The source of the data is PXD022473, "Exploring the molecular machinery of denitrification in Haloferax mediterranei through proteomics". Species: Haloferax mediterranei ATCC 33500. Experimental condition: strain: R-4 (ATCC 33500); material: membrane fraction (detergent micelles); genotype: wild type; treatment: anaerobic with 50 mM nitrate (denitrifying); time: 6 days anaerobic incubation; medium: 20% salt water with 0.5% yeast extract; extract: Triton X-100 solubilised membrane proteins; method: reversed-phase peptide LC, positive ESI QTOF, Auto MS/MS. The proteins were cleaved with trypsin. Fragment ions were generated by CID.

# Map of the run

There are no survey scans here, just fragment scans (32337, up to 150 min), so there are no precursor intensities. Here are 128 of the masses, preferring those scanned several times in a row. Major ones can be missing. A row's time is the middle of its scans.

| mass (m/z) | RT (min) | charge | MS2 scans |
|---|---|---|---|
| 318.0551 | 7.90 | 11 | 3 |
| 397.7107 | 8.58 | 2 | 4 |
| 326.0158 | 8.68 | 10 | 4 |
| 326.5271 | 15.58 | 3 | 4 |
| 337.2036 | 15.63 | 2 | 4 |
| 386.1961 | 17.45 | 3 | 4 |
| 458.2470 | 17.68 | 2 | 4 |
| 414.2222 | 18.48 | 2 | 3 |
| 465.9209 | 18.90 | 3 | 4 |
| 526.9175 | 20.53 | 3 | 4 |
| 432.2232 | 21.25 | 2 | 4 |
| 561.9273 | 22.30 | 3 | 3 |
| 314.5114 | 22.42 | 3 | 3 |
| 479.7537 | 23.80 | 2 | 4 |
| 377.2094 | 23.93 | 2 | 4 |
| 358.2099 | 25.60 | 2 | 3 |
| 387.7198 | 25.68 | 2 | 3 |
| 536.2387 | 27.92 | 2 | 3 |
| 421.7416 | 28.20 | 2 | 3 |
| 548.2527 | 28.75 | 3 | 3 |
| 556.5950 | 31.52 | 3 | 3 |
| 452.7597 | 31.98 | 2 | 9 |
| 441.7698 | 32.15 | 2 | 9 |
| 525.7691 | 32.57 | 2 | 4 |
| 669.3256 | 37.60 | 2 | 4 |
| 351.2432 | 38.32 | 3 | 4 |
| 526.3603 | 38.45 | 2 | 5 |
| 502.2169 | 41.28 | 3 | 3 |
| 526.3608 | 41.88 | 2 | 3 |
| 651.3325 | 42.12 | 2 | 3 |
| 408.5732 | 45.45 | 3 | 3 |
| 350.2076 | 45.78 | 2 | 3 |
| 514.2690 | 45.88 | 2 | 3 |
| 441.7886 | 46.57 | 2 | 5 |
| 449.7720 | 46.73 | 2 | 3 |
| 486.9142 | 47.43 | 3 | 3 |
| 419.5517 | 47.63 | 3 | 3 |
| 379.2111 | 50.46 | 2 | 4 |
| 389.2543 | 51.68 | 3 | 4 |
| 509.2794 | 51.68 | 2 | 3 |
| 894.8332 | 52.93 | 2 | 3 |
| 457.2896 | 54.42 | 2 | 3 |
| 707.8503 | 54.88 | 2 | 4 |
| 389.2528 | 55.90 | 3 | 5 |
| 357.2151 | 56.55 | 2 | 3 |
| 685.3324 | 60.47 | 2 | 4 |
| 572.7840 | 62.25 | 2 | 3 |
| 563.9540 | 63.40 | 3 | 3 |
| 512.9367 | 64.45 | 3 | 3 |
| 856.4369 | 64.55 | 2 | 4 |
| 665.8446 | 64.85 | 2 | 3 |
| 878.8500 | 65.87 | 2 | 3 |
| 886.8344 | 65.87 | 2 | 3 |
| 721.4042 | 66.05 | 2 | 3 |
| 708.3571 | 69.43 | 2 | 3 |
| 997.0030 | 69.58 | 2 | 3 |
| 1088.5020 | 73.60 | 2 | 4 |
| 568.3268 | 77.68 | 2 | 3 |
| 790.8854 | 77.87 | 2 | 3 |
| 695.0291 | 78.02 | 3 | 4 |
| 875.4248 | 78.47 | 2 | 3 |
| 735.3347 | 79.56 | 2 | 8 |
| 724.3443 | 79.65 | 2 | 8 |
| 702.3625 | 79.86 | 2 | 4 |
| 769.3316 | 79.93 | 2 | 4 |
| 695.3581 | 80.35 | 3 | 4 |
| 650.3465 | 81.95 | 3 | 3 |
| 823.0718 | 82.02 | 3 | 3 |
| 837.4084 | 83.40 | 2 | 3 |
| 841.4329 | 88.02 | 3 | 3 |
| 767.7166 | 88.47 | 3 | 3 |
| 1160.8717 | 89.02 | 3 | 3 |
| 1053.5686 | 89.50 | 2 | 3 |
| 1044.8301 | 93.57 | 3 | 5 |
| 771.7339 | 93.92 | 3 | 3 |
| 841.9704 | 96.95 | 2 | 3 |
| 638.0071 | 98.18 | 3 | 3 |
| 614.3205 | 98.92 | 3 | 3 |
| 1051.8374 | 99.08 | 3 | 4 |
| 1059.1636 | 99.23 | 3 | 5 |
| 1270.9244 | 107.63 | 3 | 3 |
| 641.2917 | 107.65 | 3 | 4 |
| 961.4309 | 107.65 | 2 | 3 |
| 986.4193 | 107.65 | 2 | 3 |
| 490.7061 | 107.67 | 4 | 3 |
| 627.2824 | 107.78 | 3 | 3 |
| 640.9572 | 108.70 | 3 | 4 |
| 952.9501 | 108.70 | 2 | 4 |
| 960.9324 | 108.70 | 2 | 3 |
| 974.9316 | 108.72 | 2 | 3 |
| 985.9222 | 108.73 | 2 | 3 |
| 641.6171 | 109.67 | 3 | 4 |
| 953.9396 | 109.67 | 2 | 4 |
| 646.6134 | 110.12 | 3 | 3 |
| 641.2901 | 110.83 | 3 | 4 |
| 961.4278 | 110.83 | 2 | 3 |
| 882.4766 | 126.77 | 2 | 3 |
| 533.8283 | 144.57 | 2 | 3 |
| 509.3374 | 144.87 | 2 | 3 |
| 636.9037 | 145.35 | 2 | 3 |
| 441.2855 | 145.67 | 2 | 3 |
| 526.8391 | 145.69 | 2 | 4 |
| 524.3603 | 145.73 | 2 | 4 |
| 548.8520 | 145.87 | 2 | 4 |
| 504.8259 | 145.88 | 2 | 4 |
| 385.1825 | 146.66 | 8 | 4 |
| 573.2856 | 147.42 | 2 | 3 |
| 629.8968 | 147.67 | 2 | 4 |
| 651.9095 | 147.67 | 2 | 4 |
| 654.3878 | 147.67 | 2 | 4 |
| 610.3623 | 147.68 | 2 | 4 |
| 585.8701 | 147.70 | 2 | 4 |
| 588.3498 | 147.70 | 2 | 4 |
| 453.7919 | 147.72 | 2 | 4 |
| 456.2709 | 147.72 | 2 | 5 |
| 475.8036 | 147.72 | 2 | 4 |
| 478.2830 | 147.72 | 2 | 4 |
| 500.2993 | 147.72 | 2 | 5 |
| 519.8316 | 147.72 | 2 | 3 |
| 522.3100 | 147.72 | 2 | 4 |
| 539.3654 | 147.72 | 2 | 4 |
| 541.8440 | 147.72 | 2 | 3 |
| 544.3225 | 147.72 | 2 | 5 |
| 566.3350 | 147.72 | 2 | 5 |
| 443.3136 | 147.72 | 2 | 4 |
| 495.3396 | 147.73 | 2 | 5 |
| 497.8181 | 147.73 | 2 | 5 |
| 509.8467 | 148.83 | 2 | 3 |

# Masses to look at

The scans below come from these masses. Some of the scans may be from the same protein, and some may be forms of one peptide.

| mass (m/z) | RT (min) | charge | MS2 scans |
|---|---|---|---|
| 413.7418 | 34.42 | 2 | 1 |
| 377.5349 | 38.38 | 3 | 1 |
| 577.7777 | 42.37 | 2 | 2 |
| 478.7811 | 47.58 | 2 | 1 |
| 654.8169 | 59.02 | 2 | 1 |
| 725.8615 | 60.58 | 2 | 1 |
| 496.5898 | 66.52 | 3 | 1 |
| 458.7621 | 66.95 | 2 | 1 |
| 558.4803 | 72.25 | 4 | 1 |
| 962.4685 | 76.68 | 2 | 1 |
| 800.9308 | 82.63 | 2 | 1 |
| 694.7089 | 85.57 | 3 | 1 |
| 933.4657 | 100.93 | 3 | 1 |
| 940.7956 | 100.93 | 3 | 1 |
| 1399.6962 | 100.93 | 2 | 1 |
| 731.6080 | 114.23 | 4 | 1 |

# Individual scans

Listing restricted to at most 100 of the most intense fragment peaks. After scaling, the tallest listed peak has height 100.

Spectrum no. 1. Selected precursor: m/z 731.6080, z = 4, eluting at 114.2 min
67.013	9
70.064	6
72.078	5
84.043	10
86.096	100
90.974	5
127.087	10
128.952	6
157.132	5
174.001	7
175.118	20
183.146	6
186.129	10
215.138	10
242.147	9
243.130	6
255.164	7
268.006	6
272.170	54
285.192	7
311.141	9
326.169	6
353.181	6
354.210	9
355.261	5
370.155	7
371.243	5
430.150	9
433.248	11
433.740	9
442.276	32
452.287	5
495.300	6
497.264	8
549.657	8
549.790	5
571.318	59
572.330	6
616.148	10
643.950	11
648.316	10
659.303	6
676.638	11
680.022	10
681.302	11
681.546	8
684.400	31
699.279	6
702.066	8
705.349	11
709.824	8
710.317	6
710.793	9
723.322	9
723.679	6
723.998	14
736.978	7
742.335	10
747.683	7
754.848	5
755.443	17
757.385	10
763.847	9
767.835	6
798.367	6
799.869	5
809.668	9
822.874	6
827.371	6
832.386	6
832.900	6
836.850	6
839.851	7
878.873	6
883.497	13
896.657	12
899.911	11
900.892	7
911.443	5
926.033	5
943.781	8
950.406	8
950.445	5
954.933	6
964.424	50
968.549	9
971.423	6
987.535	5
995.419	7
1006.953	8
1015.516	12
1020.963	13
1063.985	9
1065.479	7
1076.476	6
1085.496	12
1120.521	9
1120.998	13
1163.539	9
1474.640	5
Peaks accounted for: no ion series assigned
Candidates: unknown

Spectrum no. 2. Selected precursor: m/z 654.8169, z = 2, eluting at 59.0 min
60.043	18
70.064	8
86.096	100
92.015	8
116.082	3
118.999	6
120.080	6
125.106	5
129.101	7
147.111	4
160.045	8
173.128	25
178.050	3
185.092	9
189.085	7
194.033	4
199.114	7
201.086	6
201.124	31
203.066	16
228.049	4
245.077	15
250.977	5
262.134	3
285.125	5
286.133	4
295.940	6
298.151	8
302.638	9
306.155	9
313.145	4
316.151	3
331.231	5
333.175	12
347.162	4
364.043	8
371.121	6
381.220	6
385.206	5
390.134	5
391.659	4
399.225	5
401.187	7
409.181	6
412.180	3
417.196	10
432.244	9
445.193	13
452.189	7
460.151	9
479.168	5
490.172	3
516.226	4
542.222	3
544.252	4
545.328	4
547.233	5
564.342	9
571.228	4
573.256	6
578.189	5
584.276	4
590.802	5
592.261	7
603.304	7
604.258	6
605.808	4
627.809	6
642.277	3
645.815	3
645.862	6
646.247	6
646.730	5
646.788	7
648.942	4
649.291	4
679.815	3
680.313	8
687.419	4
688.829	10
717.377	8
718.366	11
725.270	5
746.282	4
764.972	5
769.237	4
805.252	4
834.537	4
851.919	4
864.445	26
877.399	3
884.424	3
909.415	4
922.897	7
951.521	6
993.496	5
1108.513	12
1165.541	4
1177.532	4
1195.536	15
Peaks accounted for: 147.11 = y(1) +K; 333.18 = y(3) +AD; 432.24 = y(4) +V; 545.33 = y(5) +I; 717.38 = y(7) +GD; 864.45 = y(8) +F; 993.50 = y(9) +E; 1108.51 = y(10) +D; 1195.54 = y(11) +S; 201.12 = b(2) +IS; 316.15 = b(3) +D; 445.19 = b(4) +E; 592.26 = b(5) +F; 649.29 = b(6) +G; 877.40 = b(8) +DI; 129.10 = y(1)-H2O; 1177.53 = y(11)-H2O; 173.13 = a(2); 417.20 = a(4); 645.82 = prec-H2O²⁺; 385.21 = GDIV internal; 399.23 = DIVA internal; 60.04 = imm. S; 86.10 = imm. L/I; 120.08 = imm. F
Candidates:
* ISDEFGDIVADK (0.99)
Protein: Phosphoglucomutase (pmm, I3R131)

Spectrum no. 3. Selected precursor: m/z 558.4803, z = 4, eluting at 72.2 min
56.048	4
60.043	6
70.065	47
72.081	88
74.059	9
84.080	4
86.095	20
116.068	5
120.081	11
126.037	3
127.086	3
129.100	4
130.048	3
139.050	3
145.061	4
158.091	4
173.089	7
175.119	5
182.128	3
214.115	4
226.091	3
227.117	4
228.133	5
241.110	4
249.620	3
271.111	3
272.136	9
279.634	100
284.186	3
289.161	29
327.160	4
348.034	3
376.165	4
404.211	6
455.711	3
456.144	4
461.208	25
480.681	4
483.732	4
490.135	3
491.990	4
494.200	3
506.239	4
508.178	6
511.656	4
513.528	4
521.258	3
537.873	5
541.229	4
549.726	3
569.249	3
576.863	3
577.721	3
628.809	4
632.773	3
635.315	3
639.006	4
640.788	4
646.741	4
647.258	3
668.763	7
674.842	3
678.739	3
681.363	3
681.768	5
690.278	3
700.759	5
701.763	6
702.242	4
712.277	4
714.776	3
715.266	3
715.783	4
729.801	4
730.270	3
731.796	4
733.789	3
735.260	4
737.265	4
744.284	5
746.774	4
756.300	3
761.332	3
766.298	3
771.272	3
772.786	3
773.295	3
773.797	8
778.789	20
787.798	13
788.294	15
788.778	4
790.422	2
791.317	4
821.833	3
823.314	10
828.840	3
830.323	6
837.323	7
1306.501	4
Peaks accounted for: no ion series assigned
Candidates: unidentified

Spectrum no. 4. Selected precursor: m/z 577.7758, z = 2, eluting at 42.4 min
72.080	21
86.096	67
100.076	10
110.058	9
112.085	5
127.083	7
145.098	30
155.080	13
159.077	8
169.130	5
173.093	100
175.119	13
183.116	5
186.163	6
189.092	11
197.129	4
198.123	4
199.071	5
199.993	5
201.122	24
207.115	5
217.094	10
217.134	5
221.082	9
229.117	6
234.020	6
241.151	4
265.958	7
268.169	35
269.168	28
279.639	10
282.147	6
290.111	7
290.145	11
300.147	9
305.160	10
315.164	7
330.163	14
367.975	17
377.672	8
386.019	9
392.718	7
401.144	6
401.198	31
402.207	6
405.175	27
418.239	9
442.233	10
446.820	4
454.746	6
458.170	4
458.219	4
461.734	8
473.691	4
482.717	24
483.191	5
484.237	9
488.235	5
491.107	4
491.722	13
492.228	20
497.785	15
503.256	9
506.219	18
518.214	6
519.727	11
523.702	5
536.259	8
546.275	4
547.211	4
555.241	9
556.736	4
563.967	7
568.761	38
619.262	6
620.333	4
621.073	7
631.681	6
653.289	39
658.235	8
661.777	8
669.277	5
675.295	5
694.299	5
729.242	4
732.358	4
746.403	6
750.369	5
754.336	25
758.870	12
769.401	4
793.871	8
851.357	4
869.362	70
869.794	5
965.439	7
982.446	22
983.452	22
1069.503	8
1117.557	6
Peaks accounted for: 175.12 = y(1) +R; 290.15 = y(2) +D; 405.18 = y(3) +D; 506.22 = y(4) +T; 653.29 = y(5) +F; 754.34 = y(6) +T; 377.67 = y(6)²⁺; 869.36 = y(7) +D; 982.45 = y(8) +L; 491.72 = y(8)²⁺; 173.09 = b(2) +AT; 401.20 = b(4) +LD; 750.37 = b(7) +TFT; 851.36 = y(7)-H2O; 482.72 = y(8)-H2O²⁺; 155.08 = b(2)-H2O; 268.17 = b(3)-H2O; 484.24 = b(5)-H2O; 732.36 = b(7)-H2O; 145.10 = a(2); 568.76 = prec-H2O²⁺; 201.12 = LD-CO internal; 229.12 = LD internal; 330.16 = TLD internal; 86.10 = imm. L/I; 983.45 = y(8) isotope
Candidates:
* ATLDTFTDDR (0.90)
Protein: Phosphoglucomutase (pmm, I3R131)

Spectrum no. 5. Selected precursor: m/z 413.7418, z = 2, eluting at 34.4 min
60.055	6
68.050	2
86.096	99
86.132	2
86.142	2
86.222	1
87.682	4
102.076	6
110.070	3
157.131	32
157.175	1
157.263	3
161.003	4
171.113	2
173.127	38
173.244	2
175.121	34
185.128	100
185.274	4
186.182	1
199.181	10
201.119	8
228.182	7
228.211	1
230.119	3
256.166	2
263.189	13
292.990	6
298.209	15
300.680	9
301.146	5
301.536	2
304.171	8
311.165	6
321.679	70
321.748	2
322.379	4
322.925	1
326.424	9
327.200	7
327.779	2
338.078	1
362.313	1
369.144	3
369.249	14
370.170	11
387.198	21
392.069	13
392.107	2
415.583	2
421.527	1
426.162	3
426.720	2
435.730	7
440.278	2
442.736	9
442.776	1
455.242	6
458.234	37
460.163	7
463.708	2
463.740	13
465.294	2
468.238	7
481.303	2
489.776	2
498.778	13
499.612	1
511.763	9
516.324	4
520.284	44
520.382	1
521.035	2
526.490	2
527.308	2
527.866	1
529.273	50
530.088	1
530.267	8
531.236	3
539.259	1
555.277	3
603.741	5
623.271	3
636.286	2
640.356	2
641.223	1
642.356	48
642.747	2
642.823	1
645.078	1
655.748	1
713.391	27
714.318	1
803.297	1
Peaks accounted for: 175.12 = y(1) +R; 387.20 = y(3) +PD; 458.23 = y(4) +A; 529.27 = y(5) +A; 642.36 = y(6) +I; 321.68 = y(6)²⁺; 713.39 = y(7) +A; 185.13 = b(2) +IA; 298.21 = b(3) +I; 369.25 = b(4) +A; 440.28 = b(5) +A; 370.17 = y(3)-NH3; 157.13 = a(2); 256.17 = AIA internal; 327.20 = AIAA internal; 86.10 = imm. L/I
Candidates:
* IAIAAPDR (0.99)
Protein: Phosphoglucomutase (pmm, I3R131)

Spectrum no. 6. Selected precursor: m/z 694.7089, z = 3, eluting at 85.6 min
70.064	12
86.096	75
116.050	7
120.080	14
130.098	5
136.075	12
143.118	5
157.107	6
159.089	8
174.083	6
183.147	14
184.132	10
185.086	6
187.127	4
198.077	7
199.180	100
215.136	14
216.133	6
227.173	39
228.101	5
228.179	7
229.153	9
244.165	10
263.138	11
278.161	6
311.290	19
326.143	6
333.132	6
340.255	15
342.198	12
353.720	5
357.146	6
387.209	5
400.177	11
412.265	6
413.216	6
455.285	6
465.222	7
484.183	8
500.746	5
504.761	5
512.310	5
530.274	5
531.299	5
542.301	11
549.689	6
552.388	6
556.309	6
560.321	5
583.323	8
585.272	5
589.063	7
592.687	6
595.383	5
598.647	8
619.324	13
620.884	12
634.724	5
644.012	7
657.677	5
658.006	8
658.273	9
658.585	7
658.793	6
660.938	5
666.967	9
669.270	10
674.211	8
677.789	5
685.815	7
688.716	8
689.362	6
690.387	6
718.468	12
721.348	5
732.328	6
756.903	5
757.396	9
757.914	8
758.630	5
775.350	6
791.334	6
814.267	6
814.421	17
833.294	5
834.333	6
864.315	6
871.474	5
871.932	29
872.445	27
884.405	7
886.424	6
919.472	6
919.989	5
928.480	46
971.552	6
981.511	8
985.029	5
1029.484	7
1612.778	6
Peaks accounted for: 244.17 = y(2) +PK; 871.47 = y(8); 542.30 = y(10)²⁺ +LV; 756.90 = y(14)²⁺; 814.42 = y(15)²⁺ +D; 871.93 = y(16)²⁺ +D; 928.48 = y(17)²⁺ +L; 619.32 = y(17)³⁺; 985.03 = y(18)²⁺ +L; 227.17 = b(2) +LL; 340.26 = b(3) +L; 455.29 = b(4) +D; 919.99 = b(17)²⁺; 583.32 = y(11)-NH3²⁺; 919.47 = y(17)-H2O²⁺; 981.51 = b(9)-H2O; 199.18 = a(2); 688.72 = prec-H2O³⁺; 342.20 = LLD internal; 70.06 = imm. P; 86.10 = imm. L/I; 159.09 = imm. W; 228.18 = b(2) isotope
Candidates:
* LLLDDGSWVLVRPSGTEPK (0.90)
Protein: Phosphoglucomutase (pmm, I3R131)

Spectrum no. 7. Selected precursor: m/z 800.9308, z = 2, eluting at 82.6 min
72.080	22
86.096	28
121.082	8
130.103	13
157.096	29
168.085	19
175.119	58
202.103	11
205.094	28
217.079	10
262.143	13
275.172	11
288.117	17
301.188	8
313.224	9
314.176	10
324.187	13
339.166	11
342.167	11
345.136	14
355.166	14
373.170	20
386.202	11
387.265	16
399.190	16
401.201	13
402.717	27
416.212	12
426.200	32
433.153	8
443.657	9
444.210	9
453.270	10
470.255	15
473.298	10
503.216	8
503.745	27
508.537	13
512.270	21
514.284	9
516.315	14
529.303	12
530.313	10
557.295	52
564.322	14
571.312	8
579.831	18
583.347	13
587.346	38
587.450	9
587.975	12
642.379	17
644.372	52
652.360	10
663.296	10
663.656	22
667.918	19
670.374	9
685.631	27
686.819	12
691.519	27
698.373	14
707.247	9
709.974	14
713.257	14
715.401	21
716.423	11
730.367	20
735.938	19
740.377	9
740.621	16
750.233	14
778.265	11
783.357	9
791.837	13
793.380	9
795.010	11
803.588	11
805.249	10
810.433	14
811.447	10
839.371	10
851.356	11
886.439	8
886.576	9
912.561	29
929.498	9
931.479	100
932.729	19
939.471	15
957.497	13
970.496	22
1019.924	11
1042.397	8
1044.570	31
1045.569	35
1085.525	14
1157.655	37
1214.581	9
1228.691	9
Peaks accounted for: 175.12 = y(1) +R; 387.27 = y(3) +VI; 516.32 = y(4) +E; 587.35 = y(5) +A; 644.37 = y(6) +G; 715.40 = y(7) +A; 931.48 = y(9) +ES; 1044.57 = y(10) +L; 1157.66 = y(11) +L; 1228.69 = y(12) +A; 157.10 = b(2) +GV; 373.17 = b(4) +TD; 444.21 = b(5) +A; 557.30 = b(6) +L; 670.37 = b(7) +L; 886.44 = b(9) +ES; 957.50 = b(10) +A; 1214.58 = b(13) +GAE; 698.37 = y(7)-NH3; 514.28 = y(10)-NH3²⁺; 355.17 = b(4)-H2O; 426.20 = b(5)-H2O; 652.36 = b(7)-H2O; 939.47 = b(10)-H2O; 416.21 = a(5); 642.38 = a(7); 288.12 = TDA internal; 401.20 = TDAL internal; 72.08 = imm. V; 86.10 = imm. L/I; 1045.57 = y(10) isotope
Candidates:
* GVTDALLESAGAEVIR (0.99)
Protein: Phosphoglucomutase (pmm, I3R131)

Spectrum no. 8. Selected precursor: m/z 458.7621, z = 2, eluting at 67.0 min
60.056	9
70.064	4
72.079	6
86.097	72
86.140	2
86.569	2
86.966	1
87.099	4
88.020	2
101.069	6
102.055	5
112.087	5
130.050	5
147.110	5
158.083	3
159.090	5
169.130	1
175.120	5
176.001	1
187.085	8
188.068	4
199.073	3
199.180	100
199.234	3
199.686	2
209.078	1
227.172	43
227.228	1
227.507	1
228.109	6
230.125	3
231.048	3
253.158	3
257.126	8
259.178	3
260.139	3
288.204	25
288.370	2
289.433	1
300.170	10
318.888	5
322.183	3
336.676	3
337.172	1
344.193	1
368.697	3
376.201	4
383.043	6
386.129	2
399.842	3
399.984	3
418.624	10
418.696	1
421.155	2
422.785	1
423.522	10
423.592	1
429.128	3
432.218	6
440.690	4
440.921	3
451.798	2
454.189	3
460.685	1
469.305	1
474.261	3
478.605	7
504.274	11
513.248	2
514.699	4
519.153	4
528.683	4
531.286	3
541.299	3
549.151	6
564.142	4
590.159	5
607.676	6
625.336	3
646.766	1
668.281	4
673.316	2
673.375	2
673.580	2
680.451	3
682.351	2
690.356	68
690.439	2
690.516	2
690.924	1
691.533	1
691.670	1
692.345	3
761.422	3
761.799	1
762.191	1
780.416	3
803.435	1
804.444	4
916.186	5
Peaks accounted for: 175.12 = y(1) +R; 288.20 = y(2) +L; 504.27 = y(4) +TD; 690.36 = y(5) +W; 803.44 = y(6) +I; 227.17 = b(2) +LI; 336.68 = y(5)-H2O²⁺; 337.17 = y(5)-NH3²⁺; 199.18 = a(2); 300.17 = IW internal; 86.10 = imm. L/I; 112.09 = imm. R-NH3; 159.09 = imm. W
Candidates:
* LIWTDLR (0.90)
Protein: histidine kinase (HFX_2348, I3R725)

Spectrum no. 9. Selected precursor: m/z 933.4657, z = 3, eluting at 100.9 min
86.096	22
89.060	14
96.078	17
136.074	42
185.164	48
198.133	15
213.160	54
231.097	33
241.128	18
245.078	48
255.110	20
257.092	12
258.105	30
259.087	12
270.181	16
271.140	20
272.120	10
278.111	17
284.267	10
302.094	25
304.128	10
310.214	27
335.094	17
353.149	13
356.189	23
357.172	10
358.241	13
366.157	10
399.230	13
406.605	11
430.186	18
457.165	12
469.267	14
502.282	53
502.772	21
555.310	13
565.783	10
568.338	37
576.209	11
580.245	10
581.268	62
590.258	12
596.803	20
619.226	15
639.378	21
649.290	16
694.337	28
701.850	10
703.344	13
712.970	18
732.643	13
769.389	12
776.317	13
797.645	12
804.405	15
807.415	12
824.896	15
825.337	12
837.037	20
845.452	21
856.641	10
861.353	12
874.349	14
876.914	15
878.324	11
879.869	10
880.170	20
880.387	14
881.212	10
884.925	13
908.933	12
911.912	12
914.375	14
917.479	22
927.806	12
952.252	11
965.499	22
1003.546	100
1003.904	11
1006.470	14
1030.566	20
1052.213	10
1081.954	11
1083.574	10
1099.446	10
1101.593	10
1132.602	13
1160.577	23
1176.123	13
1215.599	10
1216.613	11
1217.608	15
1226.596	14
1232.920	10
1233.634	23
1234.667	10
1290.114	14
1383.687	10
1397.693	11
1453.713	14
Peaks accounted for: 581.27 = y(5); 1003.55 = y(9); 502.28 = y(9)²⁺; 1132.60 = y(10) +E; 1233.63 = y(11) +T; 1453.71 = y(13) +GY; 884.93 = y(16)²⁺ +ADE; 213.16 = b(2) +IV; 270.18 = b(3) +G; 568.34 = b(6) +QAV; 639.38 = b(7) +A; 917.48 = b(9) +DY; 1030.57 = b(10) +L; 1101.59 = b(11) +A; 1216.61 = b(12) +D; 1083.57 = b(11)-H2O; 185.16 = a(2); 927.81 = prec-NH3³⁺; 310.21 = PVL internal; 86.10 = imm. L/I; 136.07 = imm. Y; 1217.61 = b(12) isotope
Candidates:
* IVGQAVADYLADEGYTEPVLIGYDAR (0.99)
Protein: Phosphoglucomutase (pmm, I3R131)

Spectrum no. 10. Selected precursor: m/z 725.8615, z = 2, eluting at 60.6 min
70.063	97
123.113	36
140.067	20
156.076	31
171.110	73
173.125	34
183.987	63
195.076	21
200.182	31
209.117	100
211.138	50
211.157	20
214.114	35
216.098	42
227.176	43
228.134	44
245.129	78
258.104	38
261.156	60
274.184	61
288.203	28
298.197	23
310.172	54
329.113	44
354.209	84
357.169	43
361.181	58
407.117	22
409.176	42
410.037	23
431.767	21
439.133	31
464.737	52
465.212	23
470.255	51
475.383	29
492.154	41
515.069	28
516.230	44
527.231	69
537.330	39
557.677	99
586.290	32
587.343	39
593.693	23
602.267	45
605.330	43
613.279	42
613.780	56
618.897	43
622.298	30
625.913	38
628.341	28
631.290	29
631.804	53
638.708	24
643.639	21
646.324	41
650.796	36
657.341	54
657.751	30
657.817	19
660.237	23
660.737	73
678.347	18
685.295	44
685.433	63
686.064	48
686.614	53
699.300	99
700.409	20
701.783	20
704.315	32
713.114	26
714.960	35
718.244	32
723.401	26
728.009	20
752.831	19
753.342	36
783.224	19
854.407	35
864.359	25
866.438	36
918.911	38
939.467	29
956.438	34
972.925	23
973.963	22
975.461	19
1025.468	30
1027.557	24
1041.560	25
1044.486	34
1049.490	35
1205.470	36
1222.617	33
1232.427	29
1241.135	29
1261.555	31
Peaks accounted for: no ion series assigned
Candidates: no peptide assigned

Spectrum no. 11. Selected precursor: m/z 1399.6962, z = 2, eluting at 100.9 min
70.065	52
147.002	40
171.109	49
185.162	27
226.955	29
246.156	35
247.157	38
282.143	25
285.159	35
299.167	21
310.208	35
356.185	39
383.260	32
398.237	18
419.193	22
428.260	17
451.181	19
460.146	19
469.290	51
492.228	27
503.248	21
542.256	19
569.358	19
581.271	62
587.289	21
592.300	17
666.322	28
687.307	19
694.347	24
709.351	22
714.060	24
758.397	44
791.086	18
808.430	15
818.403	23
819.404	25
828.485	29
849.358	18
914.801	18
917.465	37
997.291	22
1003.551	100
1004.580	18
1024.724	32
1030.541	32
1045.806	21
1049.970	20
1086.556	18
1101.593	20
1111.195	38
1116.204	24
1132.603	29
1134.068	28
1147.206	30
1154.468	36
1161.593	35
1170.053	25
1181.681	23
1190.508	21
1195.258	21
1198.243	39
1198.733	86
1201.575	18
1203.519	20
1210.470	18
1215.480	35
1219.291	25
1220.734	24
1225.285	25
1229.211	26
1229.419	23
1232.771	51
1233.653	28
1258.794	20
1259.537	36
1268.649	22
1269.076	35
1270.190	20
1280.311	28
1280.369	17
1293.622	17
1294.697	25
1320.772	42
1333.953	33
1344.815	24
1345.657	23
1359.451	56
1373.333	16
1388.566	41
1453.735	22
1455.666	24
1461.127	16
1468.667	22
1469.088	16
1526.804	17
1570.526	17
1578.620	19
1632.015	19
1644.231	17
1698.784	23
The same neutral mass as scan 9, in a different charge state and at about the same time. The peaks in common include scan 9's b(9), b(11), y(5), y(9), y(10), y(11) and y(13).
Peaks accounted for: 246.16 = y(2) +AR; 581.27 = y(5) +GYD; 694.35 = y(6) +I; 1003.55 = y(9) +PVL; 1132.60 = y(10) +E; 1233.65 = y(11) +T; 1453.74 = y(13) +GY; 1293.62 = y(24)²⁺; 398.24 = b(4); 917.47 = b(9); 1030.54 = b(10) +L; 1101.59 = b(11) +A; 1345.66 = b(13) +DE; 185.16 = a(2); 70.07 = imm. P
Candidates:
* IVGQAVADYLADEGYTEPVLIGYDAR (0.90)
Protein: Phosphoglucomutase (pmm, I3R131)

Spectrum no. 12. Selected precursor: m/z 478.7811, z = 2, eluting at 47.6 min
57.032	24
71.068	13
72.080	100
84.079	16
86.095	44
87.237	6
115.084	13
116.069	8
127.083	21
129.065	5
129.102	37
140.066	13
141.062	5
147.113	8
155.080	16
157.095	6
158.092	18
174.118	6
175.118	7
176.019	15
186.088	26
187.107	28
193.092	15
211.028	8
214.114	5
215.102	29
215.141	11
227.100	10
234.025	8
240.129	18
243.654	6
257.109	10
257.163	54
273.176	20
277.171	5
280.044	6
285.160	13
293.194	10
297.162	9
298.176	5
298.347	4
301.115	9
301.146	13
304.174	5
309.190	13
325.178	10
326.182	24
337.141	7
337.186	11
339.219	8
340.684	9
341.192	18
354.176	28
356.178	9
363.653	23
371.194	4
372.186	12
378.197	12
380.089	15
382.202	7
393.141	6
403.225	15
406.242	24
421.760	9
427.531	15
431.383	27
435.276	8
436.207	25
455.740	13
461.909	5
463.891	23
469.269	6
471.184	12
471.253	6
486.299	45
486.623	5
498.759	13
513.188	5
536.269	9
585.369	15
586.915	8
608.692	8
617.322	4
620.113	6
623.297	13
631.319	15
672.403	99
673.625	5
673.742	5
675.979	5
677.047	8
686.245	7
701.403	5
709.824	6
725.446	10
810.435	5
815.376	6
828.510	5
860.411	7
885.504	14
Peaks accounted for: 175.12 = y(1) +R; 486.30 = y(4) +PTL; 585.37 = y(5) +V; 293.19 = y(5)²⁺; 672.40 = y(6) +S; 828.51 = y(8) +GV; 885.50 = y(9) +G; 129.07 = b(2) +AG; 186.09 = b(3) +G; 285.16 = b(4) +V; 372.19 = b(5) +S; 471.25 = b(6) +V; 469.27 = y(4)-NH3; 406.24 = y(8)-NH3²⁺; 354.18 = b(5)-H2O; 158.09 = a(3); 298.18 = VPT internal; 72.08 = imm. V; 86.10 = imm. L/I
Candidates:
* AGGVSVPTLR (0.99)
Protein: High-affinity nickel-transporter protein (HFX_2845, I3R8F6)

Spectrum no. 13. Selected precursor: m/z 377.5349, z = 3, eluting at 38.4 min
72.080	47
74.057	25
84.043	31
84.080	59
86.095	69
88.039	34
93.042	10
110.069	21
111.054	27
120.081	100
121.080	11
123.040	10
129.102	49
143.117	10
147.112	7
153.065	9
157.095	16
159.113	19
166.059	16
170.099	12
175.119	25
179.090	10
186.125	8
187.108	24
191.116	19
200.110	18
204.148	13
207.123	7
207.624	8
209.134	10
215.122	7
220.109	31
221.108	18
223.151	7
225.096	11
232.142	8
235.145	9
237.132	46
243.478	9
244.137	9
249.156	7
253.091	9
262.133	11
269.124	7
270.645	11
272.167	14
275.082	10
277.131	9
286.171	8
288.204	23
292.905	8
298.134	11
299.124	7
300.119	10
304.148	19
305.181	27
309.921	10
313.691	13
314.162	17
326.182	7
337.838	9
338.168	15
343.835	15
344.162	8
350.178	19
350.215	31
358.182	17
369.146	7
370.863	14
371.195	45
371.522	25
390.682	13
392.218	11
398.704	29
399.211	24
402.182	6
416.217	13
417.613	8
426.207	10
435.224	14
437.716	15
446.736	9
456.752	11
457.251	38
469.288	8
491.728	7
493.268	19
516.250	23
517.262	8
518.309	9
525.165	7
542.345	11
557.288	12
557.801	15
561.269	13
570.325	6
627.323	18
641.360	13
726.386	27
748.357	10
Peaks accounted for: 175.12 = y(1) +R; 288.20 = y(2) +L; 270.65 = y(4)²⁺ +HD; 627.32 = y(5) +S; 314.16 = y(5)²⁺; 726.39 = y(6) +V; 456.75 = y(8)²⁺ +SV; 262.13 = y(4)-NH3²⁺; 191.12 = a(2); 72.08 = imm. V; 86.10 = imm. L/I; 88.04 = imm. D; 110.07 = imm. H; 120.08 = imm. F
Candidates:
* FASVVSHDLR (0.95)
Protein: histidine kinase (HFX_2348, I3R725)

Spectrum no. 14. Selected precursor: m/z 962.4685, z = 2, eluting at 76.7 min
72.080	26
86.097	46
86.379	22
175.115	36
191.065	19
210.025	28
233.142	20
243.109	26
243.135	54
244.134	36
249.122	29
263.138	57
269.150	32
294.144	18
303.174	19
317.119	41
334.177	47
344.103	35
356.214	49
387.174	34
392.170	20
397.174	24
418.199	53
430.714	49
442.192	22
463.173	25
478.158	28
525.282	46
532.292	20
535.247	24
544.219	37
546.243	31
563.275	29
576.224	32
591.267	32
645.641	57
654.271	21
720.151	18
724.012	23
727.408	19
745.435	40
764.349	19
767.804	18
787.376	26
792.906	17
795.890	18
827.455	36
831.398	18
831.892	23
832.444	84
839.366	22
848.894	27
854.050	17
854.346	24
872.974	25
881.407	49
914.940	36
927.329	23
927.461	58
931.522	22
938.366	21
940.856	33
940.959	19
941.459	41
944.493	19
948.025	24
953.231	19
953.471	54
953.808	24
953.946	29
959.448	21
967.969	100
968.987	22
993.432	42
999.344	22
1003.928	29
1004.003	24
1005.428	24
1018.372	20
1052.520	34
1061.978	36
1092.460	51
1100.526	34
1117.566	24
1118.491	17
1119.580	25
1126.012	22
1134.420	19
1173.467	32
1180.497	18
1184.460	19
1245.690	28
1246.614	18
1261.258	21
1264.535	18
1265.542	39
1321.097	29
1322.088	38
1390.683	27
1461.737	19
Peaks accounted for: 303.17 = y(3) +AGR; 418.20 = y(4) +D; 745.44 = y(7) +TLL; 832.44 = y(8) +S; 931.52 = y(9) +V; 1117.57 = y(11) +DA; 1246.61 = y(12) +E; 1390.68 = y(14) +GS; 1461.74 = y(15) +A; 795.89 = y(16)²⁺ +E; 831.40 = y(17)²⁺ +A; 263.14 = b(2) +VY; 334.18 = b(3) +A; 591.27 = b(6) +EAG; 993.43 = b(10); 727.41 = y(7)-H2O; 787.38 = y(16)-NH3²⁺; 953.47 = prec-H2O²⁺; 953.95 = prec-NH3²⁺; 72.08 = imm. V; 86.10 = imm. L/I
Candidates:
* VYAEAGSEDAVSTLLDAGR (0.99)
Protein: Phosphoglucomutase (pmm, I3R131)

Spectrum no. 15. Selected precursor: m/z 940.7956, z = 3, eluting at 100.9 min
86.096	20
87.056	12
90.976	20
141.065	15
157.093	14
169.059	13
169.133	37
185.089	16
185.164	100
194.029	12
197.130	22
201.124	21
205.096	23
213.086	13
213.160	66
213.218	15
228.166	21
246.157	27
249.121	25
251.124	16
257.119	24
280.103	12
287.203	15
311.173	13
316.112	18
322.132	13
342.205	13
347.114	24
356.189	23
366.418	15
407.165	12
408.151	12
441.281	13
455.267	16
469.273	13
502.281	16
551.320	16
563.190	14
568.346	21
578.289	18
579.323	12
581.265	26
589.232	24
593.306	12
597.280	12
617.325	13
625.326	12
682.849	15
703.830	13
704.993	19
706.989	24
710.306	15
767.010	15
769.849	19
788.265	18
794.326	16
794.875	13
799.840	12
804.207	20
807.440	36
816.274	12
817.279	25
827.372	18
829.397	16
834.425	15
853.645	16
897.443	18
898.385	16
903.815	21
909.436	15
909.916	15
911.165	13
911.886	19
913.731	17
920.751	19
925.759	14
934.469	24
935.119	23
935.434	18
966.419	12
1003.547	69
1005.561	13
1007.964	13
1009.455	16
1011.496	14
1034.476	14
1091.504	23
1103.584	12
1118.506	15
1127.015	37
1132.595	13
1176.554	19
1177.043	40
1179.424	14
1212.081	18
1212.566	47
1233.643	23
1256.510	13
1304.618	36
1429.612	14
Peaks accounted for: 246.16 = y(2) +AR; 581.27 = y(5) +GYD; 807.44 = y(7) +LI; 1003.55 = y(9) +PV; 502.28 = y(9)²⁺; 1132.60 = y(10) +E; 1233.64 = y(11) +T; 617.33 = y(11)²⁺; 1091.50 = y(19)²⁺; 1127.02 = y(20)²⁺ +A; 1176.55 = y(21)²⁺ +V; 1212.08 = y(22)²⁺ +A; 1304.62 = y(24)²⁺ +GQ; 213.16 = b(2) +IV; 469.27 = b(5) +GQA; 568.35 = b(6) +V; 1118.51 = y(20)-NH3²⁺; 551.32 = b(6)-NH3; 185.16 = a(2); 441.28 = a(5); 935.12 = prec-NH3³⁺; 316.11 = ADE internal; 86.10 = imm. L/I
Candidates:
* IVGQAVADYLADEGYTEPVLIGYDAR + a sodium ion in place of a proton (+21.982 Da) (site open) (0.40)
Protein: Phosphoglucomutase (pmm, I3R131), if the peptide is right

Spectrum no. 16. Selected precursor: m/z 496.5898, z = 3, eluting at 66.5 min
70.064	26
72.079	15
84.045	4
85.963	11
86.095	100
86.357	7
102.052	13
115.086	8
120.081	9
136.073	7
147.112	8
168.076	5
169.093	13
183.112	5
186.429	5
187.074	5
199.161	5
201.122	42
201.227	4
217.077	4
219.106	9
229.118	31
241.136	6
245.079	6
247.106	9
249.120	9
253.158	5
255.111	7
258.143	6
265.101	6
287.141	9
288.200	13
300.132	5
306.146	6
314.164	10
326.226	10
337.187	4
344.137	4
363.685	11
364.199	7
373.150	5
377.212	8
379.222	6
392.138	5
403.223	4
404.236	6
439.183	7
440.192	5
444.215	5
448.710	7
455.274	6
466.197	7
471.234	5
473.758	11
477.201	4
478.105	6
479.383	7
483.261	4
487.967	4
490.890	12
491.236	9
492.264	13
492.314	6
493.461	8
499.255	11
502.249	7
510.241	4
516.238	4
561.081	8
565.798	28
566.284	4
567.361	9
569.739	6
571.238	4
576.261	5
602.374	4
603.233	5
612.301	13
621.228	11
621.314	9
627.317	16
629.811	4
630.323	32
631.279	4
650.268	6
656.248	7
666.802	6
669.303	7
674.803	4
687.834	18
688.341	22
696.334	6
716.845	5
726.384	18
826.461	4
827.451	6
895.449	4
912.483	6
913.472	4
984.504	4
Against scan 13, the neutral mass is about 357.16 Da heavier. Recurring here: that scan's y(2), y(5), y(5)²⁺ and y(6).
Peaks accounted for: 288.20 = y(2) +LR; 403.22 = y(3) +D; 627.32 = y(5) +SH; 314.16 = y(5)²⁺; 726.38 = y(6) +V; 912.48 = y(8) +SV; 492.26 = y(9)²⁺ +A; 565.80 = y(10)²⁺ +F; 630.32 = y(11)²⁺ +E; 687.83 = y(12)²⁺ +D; 229.12 = b(2) +LD; 576.26 = b(5) +EFA; 895.45 = y(8)-NH3; 483.26 = y(9)-H2O²⁺; 621.31 = y(11)-H2O²⁺; 201.12 = a(2); 258.14 = ASV internal; 72.08 = imm. V; 84.05 = imm. E-H2O; 86.10 = imm. L/I; 120.08 = imm. F; 688.34 = y(12)²⁺ isotope
Candidates:
* LDEFASVVSHDLR (0.99)
Protein: histidine kinase (HFX_2348, I3R725)

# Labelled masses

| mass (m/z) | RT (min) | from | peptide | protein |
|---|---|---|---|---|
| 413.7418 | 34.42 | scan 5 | IAIAAPDR | pmm |
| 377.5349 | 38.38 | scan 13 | FASVVSHDLR | histidine kinase (I3R725) |
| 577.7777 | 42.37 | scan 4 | ATLDTFTDDR | pmm |
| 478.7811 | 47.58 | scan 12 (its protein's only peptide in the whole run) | AGGVSVPTLR | High-affinity nickel-transporter protein (I3R8F6) (rests on one peptide) |
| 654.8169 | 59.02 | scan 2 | ISDEFGDIVADK | pmm |
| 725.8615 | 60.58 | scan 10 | unknown | - |
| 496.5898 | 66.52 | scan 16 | LDEFASVVSHDLR | histidine kinase (I3R725) |
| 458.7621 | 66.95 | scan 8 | LIWTDLR | histidine kinase (I3R725) |
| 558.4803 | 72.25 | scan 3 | unknown | - |
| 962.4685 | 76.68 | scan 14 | VYAEAGSEDAVSTLLDAGR | pmm |
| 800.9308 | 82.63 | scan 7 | GVTDALLESAGAEVIR | pmm |
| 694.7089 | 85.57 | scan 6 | LLLDDGSWVLVRPSGTEPK | pmm |
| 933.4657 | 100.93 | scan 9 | IVGQAVADYLADEGYTEPVLIGYDAR | pmm |
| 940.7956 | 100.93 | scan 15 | IVGQAVADYLADEGYTEPVLIGYDAR with a sodium ion in place of a proton (+21.982 Da); the site is not settled (only a guess) | pmm, if the peptide is right |
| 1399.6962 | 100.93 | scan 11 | IVGQAVADYLADEGYTEPVLIGYDAR | pmm |
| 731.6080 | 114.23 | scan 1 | unknown | - |

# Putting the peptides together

- Scans 2, 4, 5, 6, 7, 9, 11 and 14: 7 peptides of Phosphoglucomutase (pmm, I3R131). These scans cover residues 13-22, 25-50, 183-198, 244-251, 359-370, 411-429 and 432-450 of its 457 residues. Scan 15 may belong here too.
- Scans 8, 13 and 16: 3 peptides of histidine kinase (HFX_2348, I3R725). These scans cover residues 130-136 and 359-371 of its 579 residues.